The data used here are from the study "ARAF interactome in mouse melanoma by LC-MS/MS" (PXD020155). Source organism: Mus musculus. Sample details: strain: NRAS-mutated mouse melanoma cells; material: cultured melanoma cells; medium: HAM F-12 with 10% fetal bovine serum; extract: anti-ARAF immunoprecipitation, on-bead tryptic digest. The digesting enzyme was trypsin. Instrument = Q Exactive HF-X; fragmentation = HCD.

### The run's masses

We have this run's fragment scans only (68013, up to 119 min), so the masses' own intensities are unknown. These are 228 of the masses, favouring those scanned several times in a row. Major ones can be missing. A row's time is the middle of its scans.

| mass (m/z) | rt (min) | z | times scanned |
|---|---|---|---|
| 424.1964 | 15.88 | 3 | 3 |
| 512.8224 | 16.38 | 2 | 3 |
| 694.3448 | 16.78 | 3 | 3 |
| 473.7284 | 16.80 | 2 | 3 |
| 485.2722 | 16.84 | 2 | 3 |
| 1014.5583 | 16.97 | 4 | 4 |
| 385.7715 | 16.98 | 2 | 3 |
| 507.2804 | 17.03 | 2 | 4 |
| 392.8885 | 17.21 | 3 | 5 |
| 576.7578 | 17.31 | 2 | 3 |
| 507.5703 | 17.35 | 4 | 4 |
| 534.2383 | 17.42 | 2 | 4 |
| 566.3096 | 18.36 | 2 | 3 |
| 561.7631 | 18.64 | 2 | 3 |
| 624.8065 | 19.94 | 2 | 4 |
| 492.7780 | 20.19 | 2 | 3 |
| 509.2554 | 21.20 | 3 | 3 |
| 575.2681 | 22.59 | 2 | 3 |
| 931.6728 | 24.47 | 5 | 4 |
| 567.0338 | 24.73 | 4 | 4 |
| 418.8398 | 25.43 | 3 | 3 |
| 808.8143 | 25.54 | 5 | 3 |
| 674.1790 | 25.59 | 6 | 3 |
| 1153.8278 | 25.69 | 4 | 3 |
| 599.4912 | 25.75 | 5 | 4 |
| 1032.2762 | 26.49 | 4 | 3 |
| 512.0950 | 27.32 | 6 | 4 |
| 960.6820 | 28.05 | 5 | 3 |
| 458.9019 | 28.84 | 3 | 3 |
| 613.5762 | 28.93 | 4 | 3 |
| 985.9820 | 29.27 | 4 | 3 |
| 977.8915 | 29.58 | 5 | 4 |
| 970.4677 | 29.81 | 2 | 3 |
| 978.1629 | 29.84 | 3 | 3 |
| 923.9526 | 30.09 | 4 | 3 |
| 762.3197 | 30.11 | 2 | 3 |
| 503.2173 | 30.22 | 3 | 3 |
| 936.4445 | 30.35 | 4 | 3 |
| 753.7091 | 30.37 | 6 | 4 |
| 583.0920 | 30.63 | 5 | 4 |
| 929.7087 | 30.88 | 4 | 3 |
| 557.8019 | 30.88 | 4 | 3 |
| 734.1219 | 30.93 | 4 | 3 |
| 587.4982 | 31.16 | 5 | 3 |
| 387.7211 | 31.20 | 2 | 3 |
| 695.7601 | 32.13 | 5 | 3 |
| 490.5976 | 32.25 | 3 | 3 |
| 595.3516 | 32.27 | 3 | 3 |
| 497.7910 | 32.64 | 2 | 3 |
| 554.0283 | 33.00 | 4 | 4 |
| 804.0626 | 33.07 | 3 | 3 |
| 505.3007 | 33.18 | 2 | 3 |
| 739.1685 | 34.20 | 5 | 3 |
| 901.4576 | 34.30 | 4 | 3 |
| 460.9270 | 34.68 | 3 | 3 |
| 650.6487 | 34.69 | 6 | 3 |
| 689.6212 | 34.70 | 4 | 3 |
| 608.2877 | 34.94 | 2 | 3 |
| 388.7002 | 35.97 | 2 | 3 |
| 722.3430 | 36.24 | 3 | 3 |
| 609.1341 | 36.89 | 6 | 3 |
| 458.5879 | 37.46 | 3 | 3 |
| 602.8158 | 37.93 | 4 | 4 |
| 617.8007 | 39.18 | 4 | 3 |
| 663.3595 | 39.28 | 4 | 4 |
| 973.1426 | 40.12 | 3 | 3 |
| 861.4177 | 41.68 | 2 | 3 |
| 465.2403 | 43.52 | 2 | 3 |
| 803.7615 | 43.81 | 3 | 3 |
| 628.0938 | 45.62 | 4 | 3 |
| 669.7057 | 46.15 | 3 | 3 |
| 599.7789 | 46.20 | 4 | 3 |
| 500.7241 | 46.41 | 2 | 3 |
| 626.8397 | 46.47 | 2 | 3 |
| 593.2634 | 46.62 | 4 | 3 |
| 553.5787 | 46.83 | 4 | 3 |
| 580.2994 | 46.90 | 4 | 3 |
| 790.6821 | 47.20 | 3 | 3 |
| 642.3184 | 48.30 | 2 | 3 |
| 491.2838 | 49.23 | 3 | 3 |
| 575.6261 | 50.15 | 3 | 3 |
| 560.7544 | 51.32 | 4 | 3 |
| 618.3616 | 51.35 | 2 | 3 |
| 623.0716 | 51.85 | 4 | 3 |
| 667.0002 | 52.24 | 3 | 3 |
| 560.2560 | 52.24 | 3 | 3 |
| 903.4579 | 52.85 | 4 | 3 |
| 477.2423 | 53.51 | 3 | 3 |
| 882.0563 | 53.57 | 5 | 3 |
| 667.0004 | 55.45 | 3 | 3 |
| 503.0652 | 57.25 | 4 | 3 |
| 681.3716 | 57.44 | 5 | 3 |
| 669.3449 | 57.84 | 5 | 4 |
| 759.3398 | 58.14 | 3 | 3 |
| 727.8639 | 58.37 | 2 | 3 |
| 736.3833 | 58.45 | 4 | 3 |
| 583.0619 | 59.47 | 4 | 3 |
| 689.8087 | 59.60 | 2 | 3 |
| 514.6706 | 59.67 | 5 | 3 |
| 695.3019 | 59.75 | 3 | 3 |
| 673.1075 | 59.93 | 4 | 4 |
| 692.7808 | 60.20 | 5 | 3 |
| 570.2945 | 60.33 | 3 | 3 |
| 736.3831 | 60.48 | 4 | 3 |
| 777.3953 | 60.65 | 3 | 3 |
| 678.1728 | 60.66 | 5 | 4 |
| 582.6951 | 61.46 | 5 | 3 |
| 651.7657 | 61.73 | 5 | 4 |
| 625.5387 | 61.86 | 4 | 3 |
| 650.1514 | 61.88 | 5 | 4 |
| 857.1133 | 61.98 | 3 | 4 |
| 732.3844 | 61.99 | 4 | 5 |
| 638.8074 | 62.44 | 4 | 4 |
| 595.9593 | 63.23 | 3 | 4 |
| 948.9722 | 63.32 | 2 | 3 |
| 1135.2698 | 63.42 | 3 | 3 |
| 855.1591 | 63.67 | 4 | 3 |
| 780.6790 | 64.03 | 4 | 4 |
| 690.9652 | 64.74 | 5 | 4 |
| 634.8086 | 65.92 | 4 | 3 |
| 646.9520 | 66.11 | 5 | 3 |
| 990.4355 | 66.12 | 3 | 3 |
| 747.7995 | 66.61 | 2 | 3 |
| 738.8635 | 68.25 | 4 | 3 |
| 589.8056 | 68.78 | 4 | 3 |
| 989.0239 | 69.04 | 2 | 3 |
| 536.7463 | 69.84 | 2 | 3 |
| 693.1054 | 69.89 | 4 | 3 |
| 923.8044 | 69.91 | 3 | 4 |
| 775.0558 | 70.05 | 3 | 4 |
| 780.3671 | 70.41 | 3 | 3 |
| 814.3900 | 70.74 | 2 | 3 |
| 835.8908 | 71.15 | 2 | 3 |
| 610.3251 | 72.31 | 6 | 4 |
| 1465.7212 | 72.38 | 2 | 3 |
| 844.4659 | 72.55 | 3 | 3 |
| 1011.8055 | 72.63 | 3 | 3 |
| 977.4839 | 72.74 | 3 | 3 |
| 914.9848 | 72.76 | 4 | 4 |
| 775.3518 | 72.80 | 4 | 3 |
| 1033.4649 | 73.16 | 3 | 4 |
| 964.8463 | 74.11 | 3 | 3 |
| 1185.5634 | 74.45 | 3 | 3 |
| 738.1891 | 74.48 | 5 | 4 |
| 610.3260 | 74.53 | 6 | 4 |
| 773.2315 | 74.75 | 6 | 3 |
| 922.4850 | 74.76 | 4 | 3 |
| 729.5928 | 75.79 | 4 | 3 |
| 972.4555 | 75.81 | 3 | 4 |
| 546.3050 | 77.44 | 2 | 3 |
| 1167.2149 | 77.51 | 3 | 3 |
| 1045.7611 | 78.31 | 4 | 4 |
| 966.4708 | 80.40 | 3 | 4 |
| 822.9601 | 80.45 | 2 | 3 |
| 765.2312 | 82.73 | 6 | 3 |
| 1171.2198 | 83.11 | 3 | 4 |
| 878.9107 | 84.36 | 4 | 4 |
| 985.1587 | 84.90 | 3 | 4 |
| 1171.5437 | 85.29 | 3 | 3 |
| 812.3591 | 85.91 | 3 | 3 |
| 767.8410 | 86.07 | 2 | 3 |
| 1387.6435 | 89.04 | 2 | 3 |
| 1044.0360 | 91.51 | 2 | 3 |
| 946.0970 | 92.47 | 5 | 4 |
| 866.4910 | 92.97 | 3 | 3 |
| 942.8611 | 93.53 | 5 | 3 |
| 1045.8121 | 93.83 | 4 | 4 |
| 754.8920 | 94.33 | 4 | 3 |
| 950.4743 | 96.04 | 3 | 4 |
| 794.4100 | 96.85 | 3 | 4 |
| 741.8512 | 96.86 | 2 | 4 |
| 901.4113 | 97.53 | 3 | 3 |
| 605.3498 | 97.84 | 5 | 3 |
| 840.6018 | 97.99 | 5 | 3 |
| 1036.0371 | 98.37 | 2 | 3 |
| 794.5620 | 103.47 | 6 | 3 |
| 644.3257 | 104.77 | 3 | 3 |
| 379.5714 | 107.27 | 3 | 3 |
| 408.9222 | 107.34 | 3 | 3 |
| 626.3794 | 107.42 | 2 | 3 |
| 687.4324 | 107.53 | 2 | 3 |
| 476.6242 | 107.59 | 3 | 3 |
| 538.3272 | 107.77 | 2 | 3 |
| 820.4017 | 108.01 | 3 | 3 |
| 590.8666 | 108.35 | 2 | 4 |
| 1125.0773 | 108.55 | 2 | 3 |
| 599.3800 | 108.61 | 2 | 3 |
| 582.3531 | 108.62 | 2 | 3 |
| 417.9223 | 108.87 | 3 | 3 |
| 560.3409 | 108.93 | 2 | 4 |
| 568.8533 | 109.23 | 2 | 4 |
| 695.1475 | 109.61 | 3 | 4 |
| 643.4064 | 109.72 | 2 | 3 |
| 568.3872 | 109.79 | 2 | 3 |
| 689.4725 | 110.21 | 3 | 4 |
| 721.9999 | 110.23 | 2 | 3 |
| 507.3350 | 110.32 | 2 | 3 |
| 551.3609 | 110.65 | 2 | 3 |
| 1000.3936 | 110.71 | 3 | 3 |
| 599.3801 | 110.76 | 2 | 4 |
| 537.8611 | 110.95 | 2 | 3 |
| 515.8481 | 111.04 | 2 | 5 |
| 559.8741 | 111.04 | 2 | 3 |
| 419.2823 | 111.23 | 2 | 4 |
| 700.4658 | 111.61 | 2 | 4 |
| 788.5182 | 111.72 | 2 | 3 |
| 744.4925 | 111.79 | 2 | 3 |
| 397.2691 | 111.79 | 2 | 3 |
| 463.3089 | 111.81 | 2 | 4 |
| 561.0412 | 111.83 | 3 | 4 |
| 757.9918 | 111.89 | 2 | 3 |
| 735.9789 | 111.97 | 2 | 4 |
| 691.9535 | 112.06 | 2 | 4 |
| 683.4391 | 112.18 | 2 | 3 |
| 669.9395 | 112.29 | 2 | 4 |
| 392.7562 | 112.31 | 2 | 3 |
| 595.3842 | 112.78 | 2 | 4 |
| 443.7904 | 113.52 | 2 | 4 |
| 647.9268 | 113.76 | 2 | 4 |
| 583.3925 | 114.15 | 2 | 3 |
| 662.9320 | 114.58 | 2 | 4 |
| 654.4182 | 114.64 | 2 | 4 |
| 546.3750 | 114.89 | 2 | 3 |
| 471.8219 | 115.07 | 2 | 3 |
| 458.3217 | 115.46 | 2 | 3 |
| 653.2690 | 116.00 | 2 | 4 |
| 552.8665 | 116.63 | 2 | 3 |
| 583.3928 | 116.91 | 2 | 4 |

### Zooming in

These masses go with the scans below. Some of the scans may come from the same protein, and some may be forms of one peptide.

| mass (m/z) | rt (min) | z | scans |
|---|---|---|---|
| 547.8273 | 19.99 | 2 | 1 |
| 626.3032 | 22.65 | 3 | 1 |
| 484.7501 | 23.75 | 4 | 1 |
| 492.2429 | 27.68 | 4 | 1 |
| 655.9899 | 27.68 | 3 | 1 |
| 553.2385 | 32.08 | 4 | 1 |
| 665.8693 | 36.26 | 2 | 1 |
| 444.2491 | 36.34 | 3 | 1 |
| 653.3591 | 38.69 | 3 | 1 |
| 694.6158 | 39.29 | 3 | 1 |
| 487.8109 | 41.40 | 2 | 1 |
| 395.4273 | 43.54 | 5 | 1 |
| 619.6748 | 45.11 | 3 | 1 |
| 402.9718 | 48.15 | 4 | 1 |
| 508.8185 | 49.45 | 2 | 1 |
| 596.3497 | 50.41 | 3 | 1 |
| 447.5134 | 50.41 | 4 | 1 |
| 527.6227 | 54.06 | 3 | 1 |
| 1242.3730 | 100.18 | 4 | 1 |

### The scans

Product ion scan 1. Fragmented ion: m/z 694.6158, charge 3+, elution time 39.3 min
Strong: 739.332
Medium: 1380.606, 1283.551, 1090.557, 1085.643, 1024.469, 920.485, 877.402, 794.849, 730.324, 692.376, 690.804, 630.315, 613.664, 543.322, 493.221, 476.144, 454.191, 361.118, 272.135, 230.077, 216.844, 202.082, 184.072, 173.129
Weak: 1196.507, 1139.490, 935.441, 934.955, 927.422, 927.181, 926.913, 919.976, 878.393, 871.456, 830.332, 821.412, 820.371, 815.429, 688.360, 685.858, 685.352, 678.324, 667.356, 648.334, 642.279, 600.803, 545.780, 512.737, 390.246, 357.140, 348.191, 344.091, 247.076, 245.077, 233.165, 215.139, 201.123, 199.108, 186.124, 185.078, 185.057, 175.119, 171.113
Top hit: NDMDEPPSGDFGGDEEKSR
Conf.: secure, 99%
Could also be: n/a
From: Chromodomain-helicase-DNA-binding protein 4 (Chd4, Q6PDQ2)
Interpreted peaks: {"175.119": "y_1", "202.082": "a_2", "230.077": "b_2", "245.077": "internal DE", "247.076": "internal DM", "344.091": "b_3-NH3", "357.140": "internal PSGD", "361.118": "b_3", "390.246": "y_3", "454.191": "internal PPSGD", "476.144": "b_4", "512.737": "y_9++", "630.315": "y_5-H2O", "642.279": "y_12++", "648.334": "y_5", "690.804": "y_13++", "730.324": "y_14-H2O++", "739.332": "y_14++", "794.849": "y_15-H2O++", "877.402": "y_8", "1024.469": "y_9", "1139.490": "y_10", "1196.507": "y_11", "1283.551": "y_12", "1380.606": "y_13"}

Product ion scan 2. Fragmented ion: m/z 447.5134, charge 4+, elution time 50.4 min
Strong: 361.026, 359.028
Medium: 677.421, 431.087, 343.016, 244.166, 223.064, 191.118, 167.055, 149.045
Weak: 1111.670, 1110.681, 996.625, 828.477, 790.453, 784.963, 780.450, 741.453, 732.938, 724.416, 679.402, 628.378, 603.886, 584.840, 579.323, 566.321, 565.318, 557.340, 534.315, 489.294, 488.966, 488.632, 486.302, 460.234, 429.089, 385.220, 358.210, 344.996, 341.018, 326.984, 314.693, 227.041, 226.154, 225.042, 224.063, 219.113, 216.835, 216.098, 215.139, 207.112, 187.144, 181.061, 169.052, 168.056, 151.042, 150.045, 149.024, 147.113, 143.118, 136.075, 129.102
Top hit: AFSQFVRPLIAAKNPK
Conf.: secure, 99%
Could also be: n/a
From: Chromodomain-helicase-DNA-binding protein 4 (Chd4, Q6PDQ2)
Interpreted peaks: {"129.102": "y_1-H2O", "147.113": "y_1", "191.118": "a_2", "219.113": "b_2", "226.154": "y_2-H2O", "244.166": "y_2", "314.693": "y_6++", "358.210": "y_3", "486.302": "y_4", "557.340": "y_5", "603.886": "y_11++", "628.378": "y_6", "677.421": "y_12++", "732.938": "y_13-NH3++", "784.963": "y_14++"}

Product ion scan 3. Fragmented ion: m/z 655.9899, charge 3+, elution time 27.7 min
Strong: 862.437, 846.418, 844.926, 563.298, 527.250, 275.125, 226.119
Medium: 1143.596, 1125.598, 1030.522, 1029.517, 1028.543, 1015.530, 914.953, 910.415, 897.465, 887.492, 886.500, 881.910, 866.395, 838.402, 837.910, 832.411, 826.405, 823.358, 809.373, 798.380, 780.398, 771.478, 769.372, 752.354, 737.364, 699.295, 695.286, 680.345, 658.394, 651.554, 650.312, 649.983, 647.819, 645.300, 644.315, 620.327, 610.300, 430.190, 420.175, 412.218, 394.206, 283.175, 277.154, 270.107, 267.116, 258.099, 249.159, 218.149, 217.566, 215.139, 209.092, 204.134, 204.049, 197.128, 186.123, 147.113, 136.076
Top hit: HHYEQQQEDLARNLGK
Conf.: secure, 99%
Could also be: n/a
From: Chromodomain-helicase-DNA-binding protein 4 (Chd4, Q6PDQ2) (or a close relative)
Interpreted peaks: {"136.076": "Imm-Y", "147.113": "y_1", "186.123": "y_2-H2O", "204.134": "y_2", "275.125": "b_2", "420.175": "b_3-H2O", "563.298": "y_10-H2O++", "610.300": "y_15+++", "649.983": "precursor-H2O+++", "650.312": "precursor-NH3+++", "658.394": "y_6", "695.286": "b_5", "771.478": "y_7", "823.358": "b_6", "837.910": "y_14-NH3++", "846.418": "y_14++", "881.910": "b_14++", "886.500": "y_8", "910.415": "b_15++", "914.953": "y_15++", "1015.530": "y_9", "1125.598": "y_10-H2O", "1143.596": "y_10"}

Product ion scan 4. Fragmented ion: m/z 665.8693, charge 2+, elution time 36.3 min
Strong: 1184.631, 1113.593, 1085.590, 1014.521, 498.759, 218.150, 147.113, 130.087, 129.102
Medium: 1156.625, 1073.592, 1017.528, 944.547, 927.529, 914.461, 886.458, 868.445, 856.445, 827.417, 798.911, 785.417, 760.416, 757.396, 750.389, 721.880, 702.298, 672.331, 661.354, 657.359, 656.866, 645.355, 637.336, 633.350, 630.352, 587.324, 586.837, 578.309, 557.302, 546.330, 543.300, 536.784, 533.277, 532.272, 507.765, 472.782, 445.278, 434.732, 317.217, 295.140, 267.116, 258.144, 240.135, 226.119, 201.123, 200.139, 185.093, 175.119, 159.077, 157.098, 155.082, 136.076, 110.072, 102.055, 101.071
Top hit: ASVEERITQVAK
Conf.: secure, 99%
Could also be: n/a
From: Chromodomain-helicase-DNA-binding protein 4 (Chd4, Q6PDQ2) (or a close relative)
Interpreted peaks: {"101.071": "Imm-Q", "102.055": "Imm-E", "129.102": "y_1-H2O", "130.087": "y_1-NH3", "147.113": "y_1", "159.077": "b_2", "200.139": "y_2-H2O", "201.123": "y_2-NH3", "218.150": "y_2", "240.135": "b_3-H2O", "258.144": "b_3", "317.217": "y_3", "434.732": "b_8-H2O++", "445.278": "y_4", "472.782": "y_8++", "498.759": "b_9-H2O++", "507.765": "b_9++", "546.330": "y_5", "557.302": "b_10++", "586.837": "y_10++", "630.352": "y_11++", "656.866": "precursor-H2O++", "657.359": "precursor-NH3++", "672.331": "b_6", "785.417": "b_7", "868.445": "b_8-H2O", "886.458": "b_8", "927.529": "y_8-NH3", "944.547": "y_8", "1014.521": "b_9", "1073.592": "y_9", "1085.590": "a_10", "1113.593": "b_10", "1156.625": "a_11", "1184.631": "b_11"}

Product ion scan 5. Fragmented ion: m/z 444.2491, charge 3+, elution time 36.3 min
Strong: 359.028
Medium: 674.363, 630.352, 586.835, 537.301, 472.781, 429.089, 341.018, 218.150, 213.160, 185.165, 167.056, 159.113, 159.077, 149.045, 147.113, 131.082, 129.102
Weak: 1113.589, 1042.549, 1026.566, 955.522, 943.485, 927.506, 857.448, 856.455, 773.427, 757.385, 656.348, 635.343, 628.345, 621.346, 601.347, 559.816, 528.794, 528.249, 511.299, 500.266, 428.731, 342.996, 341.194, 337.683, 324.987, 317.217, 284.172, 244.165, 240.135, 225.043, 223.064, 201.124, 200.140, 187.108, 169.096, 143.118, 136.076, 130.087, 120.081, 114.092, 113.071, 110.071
Same neutral mass as scan 4, at another charge and at about the same time. Recurring here: scan 4's b_2, b_10, y_1, y_2, y_3, y_8++, y_10++ and y_11++.
Top hit: ASVEERITQVAK
Conf.: secure, 99%
Could also be: n/a
From: Chromodomain-helicase-DNA-binding protein 4 (Chd4, Q6PDQ2) (or a close relative)
Interpreted peaks: {"129.102": "y_1-H2O", "130.087": "y_1-NH3", "131.082": "a_2", "147.113": "y_1", "159.077": "b_2", "159.113": "y_3++", "200.140": "y_2-H2O", "201.124": "y_2-NH3", "218.150": "y_2", "240.135": "b_3-H2O", "317.217": "y_3", "472.781": "y_8++", "537.301": "y_9++", "586.835": "y_10++", "621.346": "y_11-H2O++", "630.352": "y_11++", "1113.589": "b_10"}

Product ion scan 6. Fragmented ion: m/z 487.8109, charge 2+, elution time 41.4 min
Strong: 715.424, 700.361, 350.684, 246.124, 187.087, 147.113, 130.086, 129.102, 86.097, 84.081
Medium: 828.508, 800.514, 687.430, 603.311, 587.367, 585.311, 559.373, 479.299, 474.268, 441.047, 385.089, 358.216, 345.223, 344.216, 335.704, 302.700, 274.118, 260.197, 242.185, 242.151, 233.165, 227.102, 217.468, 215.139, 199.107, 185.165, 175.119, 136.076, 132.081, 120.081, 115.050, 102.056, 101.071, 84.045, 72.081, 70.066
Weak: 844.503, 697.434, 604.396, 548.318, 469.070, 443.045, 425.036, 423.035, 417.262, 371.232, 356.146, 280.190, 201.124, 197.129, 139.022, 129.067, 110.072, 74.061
Top hit: LFRGLQIK
Conf.: secure, 99%
Could also be: n/a
From: Selenoprotein F (Selenof, Q9ERR7)
Interpreted peaks: {"84.045": "Imm-Q-NH3", "84.081": "Imm-K-NH3", "86.097": "Imm-L/I", "101.071": "Imm-Q", "120.081": "Imm-F", "129.102": "y_1-H2O", "130.086": "y_1-NH3", "147.113": "y_1", "233.165": "a_2", "242.185": "y_2-H2O", "260.197": "y_2", "358.216": "b_6++", "371.232": "y_3-NH3", "417.262": "b_3", "479.299": "precursor-NH3++", "559.373": "a_5", "587.367": "b_5", "687.430": "a_6", "697.434": "y_6-NH3", "715.424": "b_6", "800.514": "a_7", "828.508": "b_7", "844.503": "y_7-NH3"}

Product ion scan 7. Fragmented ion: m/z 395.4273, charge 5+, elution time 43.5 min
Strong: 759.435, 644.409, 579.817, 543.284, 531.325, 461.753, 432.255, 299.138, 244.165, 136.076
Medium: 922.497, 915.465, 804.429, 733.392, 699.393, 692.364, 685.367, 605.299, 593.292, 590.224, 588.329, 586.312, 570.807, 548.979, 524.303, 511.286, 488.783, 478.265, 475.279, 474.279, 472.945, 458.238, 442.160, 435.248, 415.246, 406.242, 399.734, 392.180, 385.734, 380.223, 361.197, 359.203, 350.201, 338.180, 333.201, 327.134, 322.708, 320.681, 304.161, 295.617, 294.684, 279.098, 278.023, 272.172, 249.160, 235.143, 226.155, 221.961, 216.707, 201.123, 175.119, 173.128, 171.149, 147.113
Top hit: LGRFPQVQAFVRSDKPK
Conf.: secure, 99%
Could also be: n/a
From: Selenoprotein F (Selenof, Q9ERR7)
Interpreted peaks: {"147.113": "y_1", "226.155": "y_2-H2O", "235.143": "y_4-H2O++", "244.165": "y_2", "350.201": "b_6++", "399.734": "b_7++", "406.242": "y_7-H2O++", "415.246": "y_7++", "474.279": "b_4", "488.783": "y_8++", "524.303": "y_9++", "579.817": "y_10-NH3++", "588.329": "y_10++", "699.393": "b_6"}
Apparently also in the isolation window: VYYDLVKER/3 at m/z 395.55, with y_1 175.119, y_2 304.161, y_3 432.255, y_4 531.325, y_5 644.409, y_6 759.435, y_7 922.497

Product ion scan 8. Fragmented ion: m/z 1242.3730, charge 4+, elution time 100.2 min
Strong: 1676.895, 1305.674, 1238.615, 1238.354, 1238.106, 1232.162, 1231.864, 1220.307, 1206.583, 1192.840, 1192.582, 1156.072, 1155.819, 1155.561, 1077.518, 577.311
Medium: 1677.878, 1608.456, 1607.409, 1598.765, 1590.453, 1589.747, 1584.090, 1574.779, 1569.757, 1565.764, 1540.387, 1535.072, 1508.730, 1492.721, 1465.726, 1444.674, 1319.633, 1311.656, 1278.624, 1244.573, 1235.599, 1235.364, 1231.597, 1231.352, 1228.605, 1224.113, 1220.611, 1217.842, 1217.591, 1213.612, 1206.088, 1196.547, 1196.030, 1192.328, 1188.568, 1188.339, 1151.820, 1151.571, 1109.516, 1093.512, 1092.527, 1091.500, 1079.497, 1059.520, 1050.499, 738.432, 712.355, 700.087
Top hit: unknown

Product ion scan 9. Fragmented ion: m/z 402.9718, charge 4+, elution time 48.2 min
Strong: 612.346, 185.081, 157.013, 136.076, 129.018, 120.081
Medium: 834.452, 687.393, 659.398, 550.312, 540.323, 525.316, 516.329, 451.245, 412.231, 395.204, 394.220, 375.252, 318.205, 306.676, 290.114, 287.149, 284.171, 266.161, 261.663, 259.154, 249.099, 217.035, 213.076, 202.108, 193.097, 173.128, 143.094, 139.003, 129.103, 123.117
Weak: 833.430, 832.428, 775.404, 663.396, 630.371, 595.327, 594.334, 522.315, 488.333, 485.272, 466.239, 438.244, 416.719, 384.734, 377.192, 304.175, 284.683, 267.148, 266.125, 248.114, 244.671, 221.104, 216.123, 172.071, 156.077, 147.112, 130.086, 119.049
Top hit: FFRVLNGYSLQHK
Conf.: secure, 99%
Could also be: n/a
From: Chromodomain-helicase-DNA-binding protein 4 (Chd4, Q6PDQ2)
Interpreted peaks: {"120.081": "Imm-F", "129.103": "y_1-H2O", "130.086": "y_1-NH3", "136.076": "Imm-Y", "147.112": "y_1", "172.071": "internal NG", "266.125": "internal QH", "266.161": "y_2-H2O", "267.148": "a_2", "284.171": "y_2", "304.175": "internal FR", "306.676": "y_5++", "394.220": "y_3-H2O", "395.204": "y_3-NH3", "412.231": "y_3", "416.719": "y_7++", "451.245": "b_3", "466.239": "internal SLQH", "516.329": "internal FRVL", "522.315": "a_4", "525.316": "y_4", "550.312": "b_4", "594.334": "y_5-H2O", "612.346": "y_5", "663.396": "b_5", "775.404": "y_6", "832.428": "y_7", "834.452": "b_7"}

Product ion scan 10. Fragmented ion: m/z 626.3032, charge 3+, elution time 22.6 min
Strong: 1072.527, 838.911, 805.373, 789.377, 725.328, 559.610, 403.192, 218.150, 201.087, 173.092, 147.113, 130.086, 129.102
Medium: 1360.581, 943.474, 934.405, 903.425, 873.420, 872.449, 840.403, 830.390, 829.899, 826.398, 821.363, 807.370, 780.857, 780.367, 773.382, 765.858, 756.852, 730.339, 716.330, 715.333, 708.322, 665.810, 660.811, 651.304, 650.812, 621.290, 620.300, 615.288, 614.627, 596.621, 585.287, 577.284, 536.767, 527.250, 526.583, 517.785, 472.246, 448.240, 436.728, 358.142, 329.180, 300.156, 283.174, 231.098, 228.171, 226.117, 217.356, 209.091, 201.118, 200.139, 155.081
Top hit: AEVKERTEEPMETEAK
Conf.: secure, 99%
Could also be: n/a
From: Chromodomain-helicase-DNA-binding protein 4 (Chd4, Q6PDQ2)
Interpreted peaks: {"129.102": "y_1-H2O", "130.086": "y_1-NH3", "147.113": "y_1", "173.092": "a_2", "200.139": "y_2-H2O", "201.087": "b_2", "218.150": "y_2", "228.171": "internal VK", "231.098": "internal TE", "300.156": "b_3", "329.180": "y_3-H2O", "358.142": "internal EPM", "403.192": "y_7++", "448.240": "y_4", "472.246": "b_8++", "526.583": "y_13+++", "536.767": "b_9++", "559.610": "y_14+++", "577.284": "y_5", "585.287": "b_10++", "620.300": "precursor-H2O+++", "650.812": "b_11++", "660.811": "y_11++", "708.322": "y_6", "715.333": "b_12++", "716.330": "y_12-H2O++", "725.328": "y_12++", "756.852": "b_13-H2O++", "765.858": "b_13++", "780.367": "y_13-H2O++", "780.857": "y_13-NH3++", "789.377": "y_13++", "805.373": "y_7", "829.899": "y_14-H2O++", "830.390": "b_14++", "838.911": "y_14++", "903.425": "y_15++", "943.474": "b_8", "1072.527": "b_9"}

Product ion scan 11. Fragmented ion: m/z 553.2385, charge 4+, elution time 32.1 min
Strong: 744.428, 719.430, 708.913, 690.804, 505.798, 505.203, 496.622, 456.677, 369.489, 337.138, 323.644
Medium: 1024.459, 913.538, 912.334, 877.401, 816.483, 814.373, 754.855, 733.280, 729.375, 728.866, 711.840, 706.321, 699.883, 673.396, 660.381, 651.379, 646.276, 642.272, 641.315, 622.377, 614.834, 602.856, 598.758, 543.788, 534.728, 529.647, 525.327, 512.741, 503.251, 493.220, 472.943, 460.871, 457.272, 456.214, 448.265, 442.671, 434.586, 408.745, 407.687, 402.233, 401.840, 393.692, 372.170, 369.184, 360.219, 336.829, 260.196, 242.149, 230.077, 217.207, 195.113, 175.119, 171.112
Relative to scan 1, the neutral mass is about 128.10 Da heavier. The peaks in common include that scan's y_1, y_8, y_9, y_9++, y_12++ and y_13++.
Top hit: KNDMDEPPSGDFGGDEEKSR
Conf.: probable, 90%
Could also be: n/a
From: Chromodomain-helicase-DNA-binding protein 4 (Chd4, Q6PDQ2)
Interpreted peaks: {"175.119": "y_1", "460.871": "y_13+++", "493.220": "y_14+++", "512.741": "y_9++", "598.758": "y_11++", "642.272": "y_12++", "690.804": "y_13++", "733.280": "b_6", "877.401": "y_8", "1024.459": "y_9"}

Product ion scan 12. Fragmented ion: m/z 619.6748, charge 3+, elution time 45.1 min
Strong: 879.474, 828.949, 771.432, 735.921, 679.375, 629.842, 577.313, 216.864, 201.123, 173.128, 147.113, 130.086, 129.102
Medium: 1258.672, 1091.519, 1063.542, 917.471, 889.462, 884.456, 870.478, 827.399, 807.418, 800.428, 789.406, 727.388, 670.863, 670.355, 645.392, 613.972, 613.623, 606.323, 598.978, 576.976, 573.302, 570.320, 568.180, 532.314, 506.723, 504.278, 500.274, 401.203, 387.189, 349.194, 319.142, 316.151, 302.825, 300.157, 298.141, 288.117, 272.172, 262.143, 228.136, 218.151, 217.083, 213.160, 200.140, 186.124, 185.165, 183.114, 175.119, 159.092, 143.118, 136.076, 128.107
Top hit: VTDAIVLLDREQGGKDK
Conf.: secure, 99%
Could also be: n/a
From: Uridine 5'-monophosphate synthase (Umps, P13439)
Interpreted peaks: {"129.102": "y_1-H2O", "130.086": "y_1-NH3", "147.113": "y_1", "173.128": "a_2", "183.114": "b_2-H2O", "185.165": "internal IV-CO", "186.124": "internal GK", "201.123": "b_2", "213.160": "internal IV", "217.083": "internal TD", "262.143": "y_2", "288.117": "internal TDA", "298.141": "b_3-H2O", "300.157": "internal DAI", "316.151": "b_3", "387.189": "b_4", "401.203": "internal TDAI", "500.274": "b_5", "504.278": "y_5", "573.302": "y_10++", "629.842": "y_11++", "670.863": "y_12-NH3++", "679.375": "y_12++", "735.921": "y_13++", "771.432": "y_14++", "828.949": "y_15++", "870.478": "y_16-H2O++", "879.474": "y_16++", "917.471": "y_8", "1258.672": "y_11"}

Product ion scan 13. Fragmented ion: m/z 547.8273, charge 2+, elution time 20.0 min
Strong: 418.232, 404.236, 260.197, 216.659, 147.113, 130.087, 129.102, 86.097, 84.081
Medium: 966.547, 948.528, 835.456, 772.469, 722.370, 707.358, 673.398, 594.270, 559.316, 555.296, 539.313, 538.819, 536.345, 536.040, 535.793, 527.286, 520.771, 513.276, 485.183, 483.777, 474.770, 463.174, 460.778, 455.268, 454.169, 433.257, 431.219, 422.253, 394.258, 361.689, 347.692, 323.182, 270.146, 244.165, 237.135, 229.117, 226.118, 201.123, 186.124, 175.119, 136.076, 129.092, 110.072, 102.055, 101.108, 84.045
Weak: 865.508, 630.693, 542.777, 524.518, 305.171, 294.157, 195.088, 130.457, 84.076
Top hit: KGHVHYLIK
Conf.: secure, 99%
Could also be: n/a
From: Chromodomain-helicase-DNA-binding protein 4 (Chd4, Q6PDQ2)
Interpreted peaks: {"84.081": "Imm-K-NH3", "86.097": "Imm-L/I", "101.108": "a_1", "110.072": "Imm-H", "129.102": "y_1-H2O", "130.087": "y_1-NH3", "136.076": "Imm-Y", "147.113": "y_1", "186.124": "b_2", "195.088": "internal GH", "237.135": "internal HV", "260.197": "y_2", "294.157": "internal GHV", "305.171": "b_3-H2O", "323.182": "b_3", "361.689": "b_6++", "394.258": "a_4", "404.236": "b_4-H2O", "418.232": "b_7++", "422.253": "b_4", "455.268": "y_7++", "474.770": "b_8++", "483.777": "y_8++", "536.345": "y_4", "538.819": "precursor-H2O++", "539.313": "precursor-NH3++", "559.316": "b_5", "673.398": "y_5", "722.370": "b_6", "772.469": "y_6", "835.456": "b_7", "948.528": "b_8", "966.547": "y_8"}

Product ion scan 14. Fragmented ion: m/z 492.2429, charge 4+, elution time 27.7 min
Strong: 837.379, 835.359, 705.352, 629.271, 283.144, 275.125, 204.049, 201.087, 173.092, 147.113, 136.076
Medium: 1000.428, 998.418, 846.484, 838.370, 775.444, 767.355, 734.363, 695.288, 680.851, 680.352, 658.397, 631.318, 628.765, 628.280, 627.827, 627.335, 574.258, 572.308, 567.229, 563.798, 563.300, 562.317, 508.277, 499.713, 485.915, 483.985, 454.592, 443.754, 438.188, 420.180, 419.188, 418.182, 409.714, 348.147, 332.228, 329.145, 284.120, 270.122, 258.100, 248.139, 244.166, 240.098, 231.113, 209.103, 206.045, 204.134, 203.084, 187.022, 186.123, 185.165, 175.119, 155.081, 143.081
Same neutral mass as scan 3, at another charge and at about the same time. Recurring here: scan 3's b_2, b_5, y_1, y_2 and y_6.
Top hit: HHYEQQQEDLARNLGK
Conf.: secure, 99%
Could also be: n/a
From: Chromodomain-helicase-DNA-binding protein 4 (Chd4, Q6PDQ2) (or a close relative)
Interpreted peaks: {"136.076": "Imm-Y", "147.113": "y_1", "186.123": "y_2-H2O", "204.134": "y_2", "275.125": "b_2", "284.120": "b_4++", "348.147": "b_5++", "420.180": "b_3-H2O", "438.188": "b_3", "443.754": "y_8++", "508.277": "y_9++", "563.300": "y_10-H2O++", "563.798": "y_10-NH3++", "567.229": "b_4", "572.308": "y_10++", "627.335": "y_11-H2O++", "627.827": "y_11-NH3++", "658.397": "y_6", "695.288": "b_5"}

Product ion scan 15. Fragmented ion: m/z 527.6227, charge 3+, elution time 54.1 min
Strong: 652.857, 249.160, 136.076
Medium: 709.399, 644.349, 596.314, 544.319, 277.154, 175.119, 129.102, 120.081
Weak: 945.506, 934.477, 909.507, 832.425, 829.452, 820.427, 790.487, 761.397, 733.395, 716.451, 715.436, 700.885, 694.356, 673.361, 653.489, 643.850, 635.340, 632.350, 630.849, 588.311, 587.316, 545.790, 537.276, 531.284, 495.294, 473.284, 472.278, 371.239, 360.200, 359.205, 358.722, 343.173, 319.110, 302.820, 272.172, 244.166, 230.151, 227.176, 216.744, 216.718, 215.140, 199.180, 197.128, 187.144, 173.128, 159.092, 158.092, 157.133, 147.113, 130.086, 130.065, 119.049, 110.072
Top hit: YILTRNFEALNAR
Conf.: secure, 99%
Could also be: n/a
From: Chromodomain-helicase-DNA-binding protein 4 (Chd4, Q6PDQ2)
Interpreted peaks: {"120.081": "Imm-F", "136.076": "Imm-Y", "158.092": "y_1-NH3", "175.119": "y_1", "187.144": "internal LT-CO", "197.128": "internal LT-H2O", "199.180": "internal IL-CO", "215.140": "internal LT", "227.176": "internal IL", "249.160": "a_2", "277.154": "b_2", "343.173": "y_3-NH3", "360.200": "y_3", "371.239": "internal LTR", "473.284": "y_4", "537.276": "y_9-NH3++", "544.319": "y_5", "545.790": "y_9++", "587.316": "y_10-H2O++", "596.314": "y_10++", "643.850": "y_11-H2O++", "644.349": "y_11-NH3++", "652.857": "y_11++", "673.361": "y_6", "700.885": "y_12-NH3++", "709.399": "y_12++", "820.427": "y_7", "934.477": "y_8"}

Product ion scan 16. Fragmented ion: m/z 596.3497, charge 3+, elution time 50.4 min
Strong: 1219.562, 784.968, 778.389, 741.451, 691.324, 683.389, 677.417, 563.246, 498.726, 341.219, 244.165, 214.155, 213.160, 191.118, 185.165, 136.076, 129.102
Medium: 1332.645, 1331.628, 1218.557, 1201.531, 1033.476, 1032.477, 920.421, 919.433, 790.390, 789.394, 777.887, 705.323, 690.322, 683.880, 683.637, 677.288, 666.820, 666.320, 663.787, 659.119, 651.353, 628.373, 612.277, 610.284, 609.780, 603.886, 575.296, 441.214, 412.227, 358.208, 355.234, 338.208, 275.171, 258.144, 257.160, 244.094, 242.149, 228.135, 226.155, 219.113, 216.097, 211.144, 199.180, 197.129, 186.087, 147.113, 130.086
The same neutral mass as scan 2, in a different charge state and at about the same time. Shared peaks include that scan's b_2, y_1, y_2, y_3, y_6, y_11++, y_12++ and y_14++.
Top hit: AFSQFVRPLIAAKNPK
Conf.: secure, 99%
Could also be: n/a
From: Chromodomain-helicase-DNA-binding protein 4 (Chd4, Q6PDQ2)
Interpreted peaks: {"129.102": "y_1-H2O", "130.086": "y_1-NH3", "147.113": "y_1", "191.118": "a_2", "219.113": "b_2", "226.155": "y_2-H2O", "244.165": "y_2", "358.208": "y_3", "603.886": "y_11++", "628.373": "y_6", "677.417": "y_12++", "741.451": "y_7", "784.968": "y_14++"}
Apparently also in the isolation window: IVQLLGQNEVDYHQK/3 at m/z 595.32, with b_2 213.160, y_2 275.171, b_3 341.219, y_3 412.227, y_4 575.296, y_5 690.322, y_8 1032.477

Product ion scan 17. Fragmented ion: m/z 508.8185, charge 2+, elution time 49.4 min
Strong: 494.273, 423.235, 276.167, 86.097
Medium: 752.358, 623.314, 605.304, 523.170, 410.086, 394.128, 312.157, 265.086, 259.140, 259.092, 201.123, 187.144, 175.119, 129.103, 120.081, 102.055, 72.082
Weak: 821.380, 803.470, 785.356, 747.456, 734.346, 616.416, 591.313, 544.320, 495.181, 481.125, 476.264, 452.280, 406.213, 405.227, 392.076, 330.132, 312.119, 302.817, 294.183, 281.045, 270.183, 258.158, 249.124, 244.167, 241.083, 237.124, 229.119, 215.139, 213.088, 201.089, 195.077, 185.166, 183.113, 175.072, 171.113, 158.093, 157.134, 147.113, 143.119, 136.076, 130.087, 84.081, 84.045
Top hit: IGVMSLIRK
Conf.: secure, 98%
Could also be: n/a
From: Chromodomain-helicase-DNA-binding protein 4 (Chd4, Q6PDQ2)
Interpreted peaks: {"72.082": "Imm-V", "84.081": "Imm-K-NH3", "86.097": "Imm-L/I", "129.103": "y_1-H2O", "130.087": "y_1-NH3", "143.119": "a_2", "147.113": "y_1", "171.113": "b_2", "270.183": "b_3", "452.280": "y_8++", "616.416": "y_5", "747.456": "y_6"}

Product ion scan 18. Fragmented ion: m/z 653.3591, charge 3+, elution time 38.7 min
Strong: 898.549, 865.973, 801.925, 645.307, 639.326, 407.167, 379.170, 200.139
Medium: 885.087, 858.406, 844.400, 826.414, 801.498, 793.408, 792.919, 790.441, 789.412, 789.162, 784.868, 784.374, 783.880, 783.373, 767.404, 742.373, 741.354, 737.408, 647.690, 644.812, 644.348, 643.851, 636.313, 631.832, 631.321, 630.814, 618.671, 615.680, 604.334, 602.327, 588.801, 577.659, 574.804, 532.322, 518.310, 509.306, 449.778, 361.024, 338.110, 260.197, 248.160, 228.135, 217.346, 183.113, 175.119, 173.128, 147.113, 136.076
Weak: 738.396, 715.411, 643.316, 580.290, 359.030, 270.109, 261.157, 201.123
Top hit: NLKEGGHRVLIFSQMTK
Conf.: probable, 90%
Could also be: n/a
From: Chromodomain-helicase-DNA-binding protein 4 (Chd4, Q6PDQ2)
Interpreted peaks: {"147.113": "y_1", "200.139": "a_2", "228.135": "b_2", "248.160": "y_2", "647.690": "precursor-NH3+++", "737.408": "y_13++", "741.354": "y_6", "790.441": "b_14++", "792.919": "y_14-H2O++", "793.408": "y_14-NH3++", "801.925": "y_14++", "865.973": "y_15++"}

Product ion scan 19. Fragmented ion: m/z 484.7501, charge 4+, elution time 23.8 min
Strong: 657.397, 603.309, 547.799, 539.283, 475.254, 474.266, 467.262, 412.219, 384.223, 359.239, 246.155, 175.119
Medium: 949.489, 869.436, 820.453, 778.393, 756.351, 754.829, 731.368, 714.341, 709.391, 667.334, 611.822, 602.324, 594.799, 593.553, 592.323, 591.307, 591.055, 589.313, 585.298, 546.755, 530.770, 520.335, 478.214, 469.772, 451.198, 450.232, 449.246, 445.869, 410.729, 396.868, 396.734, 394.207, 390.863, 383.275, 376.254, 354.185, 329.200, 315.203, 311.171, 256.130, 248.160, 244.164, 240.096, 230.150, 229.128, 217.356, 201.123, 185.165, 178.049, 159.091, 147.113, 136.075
Top hit: LLRHHYEQQQEDLAR
Conf.: secure, 99%
Could also be: n/a
From: Chromodomain-helicase-DNA-binding protein 4 (Chd4, Q6PDQ2) (or a close relative)
Interpreted peaks: {"136.075": "Imm-Y", "175.119": "y_1", "229.128": "y_2-NH3", "246.155": "y_2", "329.200": "b_5++", "359.239": "y_3", "383.275": "b_3", "410.729": "b_6++", "474.266": "y_4", "475.254": "b_7++", "520.335": "b_4", "530.770": "b_8-NH3++", "539.283": "b_8++", "585.298": "y_5-H2O", "594.799": "b_9-NH3++", "603.309": "y_5", "657.397": "b_5", "667.334": "b_10++", "714.341": "y_6-NH3", "731.368": "y_6", "820.453": "b_6", "949.489": "b_7"}

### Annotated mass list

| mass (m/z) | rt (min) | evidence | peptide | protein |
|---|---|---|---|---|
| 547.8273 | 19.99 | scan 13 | KGHVHYLIK | Chd4 |
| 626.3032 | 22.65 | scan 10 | AEVKERTEEPMETEAK | Chd4 |
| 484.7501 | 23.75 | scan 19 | LLRHHYEQQQEDLAR | Chd4 (or a close relative) |
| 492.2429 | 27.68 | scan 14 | HHYEQQQEDLARNLGK | Chd4 (or a close relative) |
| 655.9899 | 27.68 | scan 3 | HHYEQQQEDLARNLGK | Chd4 (or a close relative) |
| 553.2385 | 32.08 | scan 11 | KNDMDEPPSGDFGGDEEKSR | Chd4 |
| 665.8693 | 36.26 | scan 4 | ASVEERITQVAK | Chd4 (or a close relative) |
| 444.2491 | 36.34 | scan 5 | ASVEERITQVAK | Chd4 (or a close relative) |
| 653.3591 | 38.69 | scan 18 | NLKEGGHRVLIFSQMTK | Chd4 |
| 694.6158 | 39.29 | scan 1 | NDMDEPPSGDFGGDEEKSR | Chd4 |
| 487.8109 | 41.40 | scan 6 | LFRGLQIK | Selenof |
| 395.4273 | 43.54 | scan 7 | LGRFPQVQAFVRSDKPK | Selenof |
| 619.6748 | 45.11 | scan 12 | VTDAIVLLDREQGGKDK | Umps |
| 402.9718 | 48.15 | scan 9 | FFRVLNGYSLQHK | Chd4 |
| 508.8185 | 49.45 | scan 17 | IGVMSLIRK | Chd4 |
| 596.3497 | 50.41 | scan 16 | AFSQFVRPLIAAKNPK | Chd4 |
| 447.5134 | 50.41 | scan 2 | AFSQFVRPLIAAKNPK | Chd4 |
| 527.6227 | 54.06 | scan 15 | YILTRNFEALNAR | Chd4 |
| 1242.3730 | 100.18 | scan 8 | unlabelled | - |

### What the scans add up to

- Scans 1, 2, 3, 4, 5, 9, 10, 11, 13, 14, 15, 16, 17, 18 and 19: 12 peptides of Chromodomain-helicase-DNA-binding protein 4 (Chd4, Q6PDQ2). These scans cover residues 173-188, 570-589, 628-636, 878-890, 981-993, 1054-1070, 1171-1182, 1310-1328, 1489-1497 and 1624-1639 of its 1915 residues. 3 of the peptides could also come from a close relative.
- Scans 6 and 7: 2 peptides of Selenoprotein F (Selenof, Q9ERR7). These scans cover residues 95-119 of its 162 residues.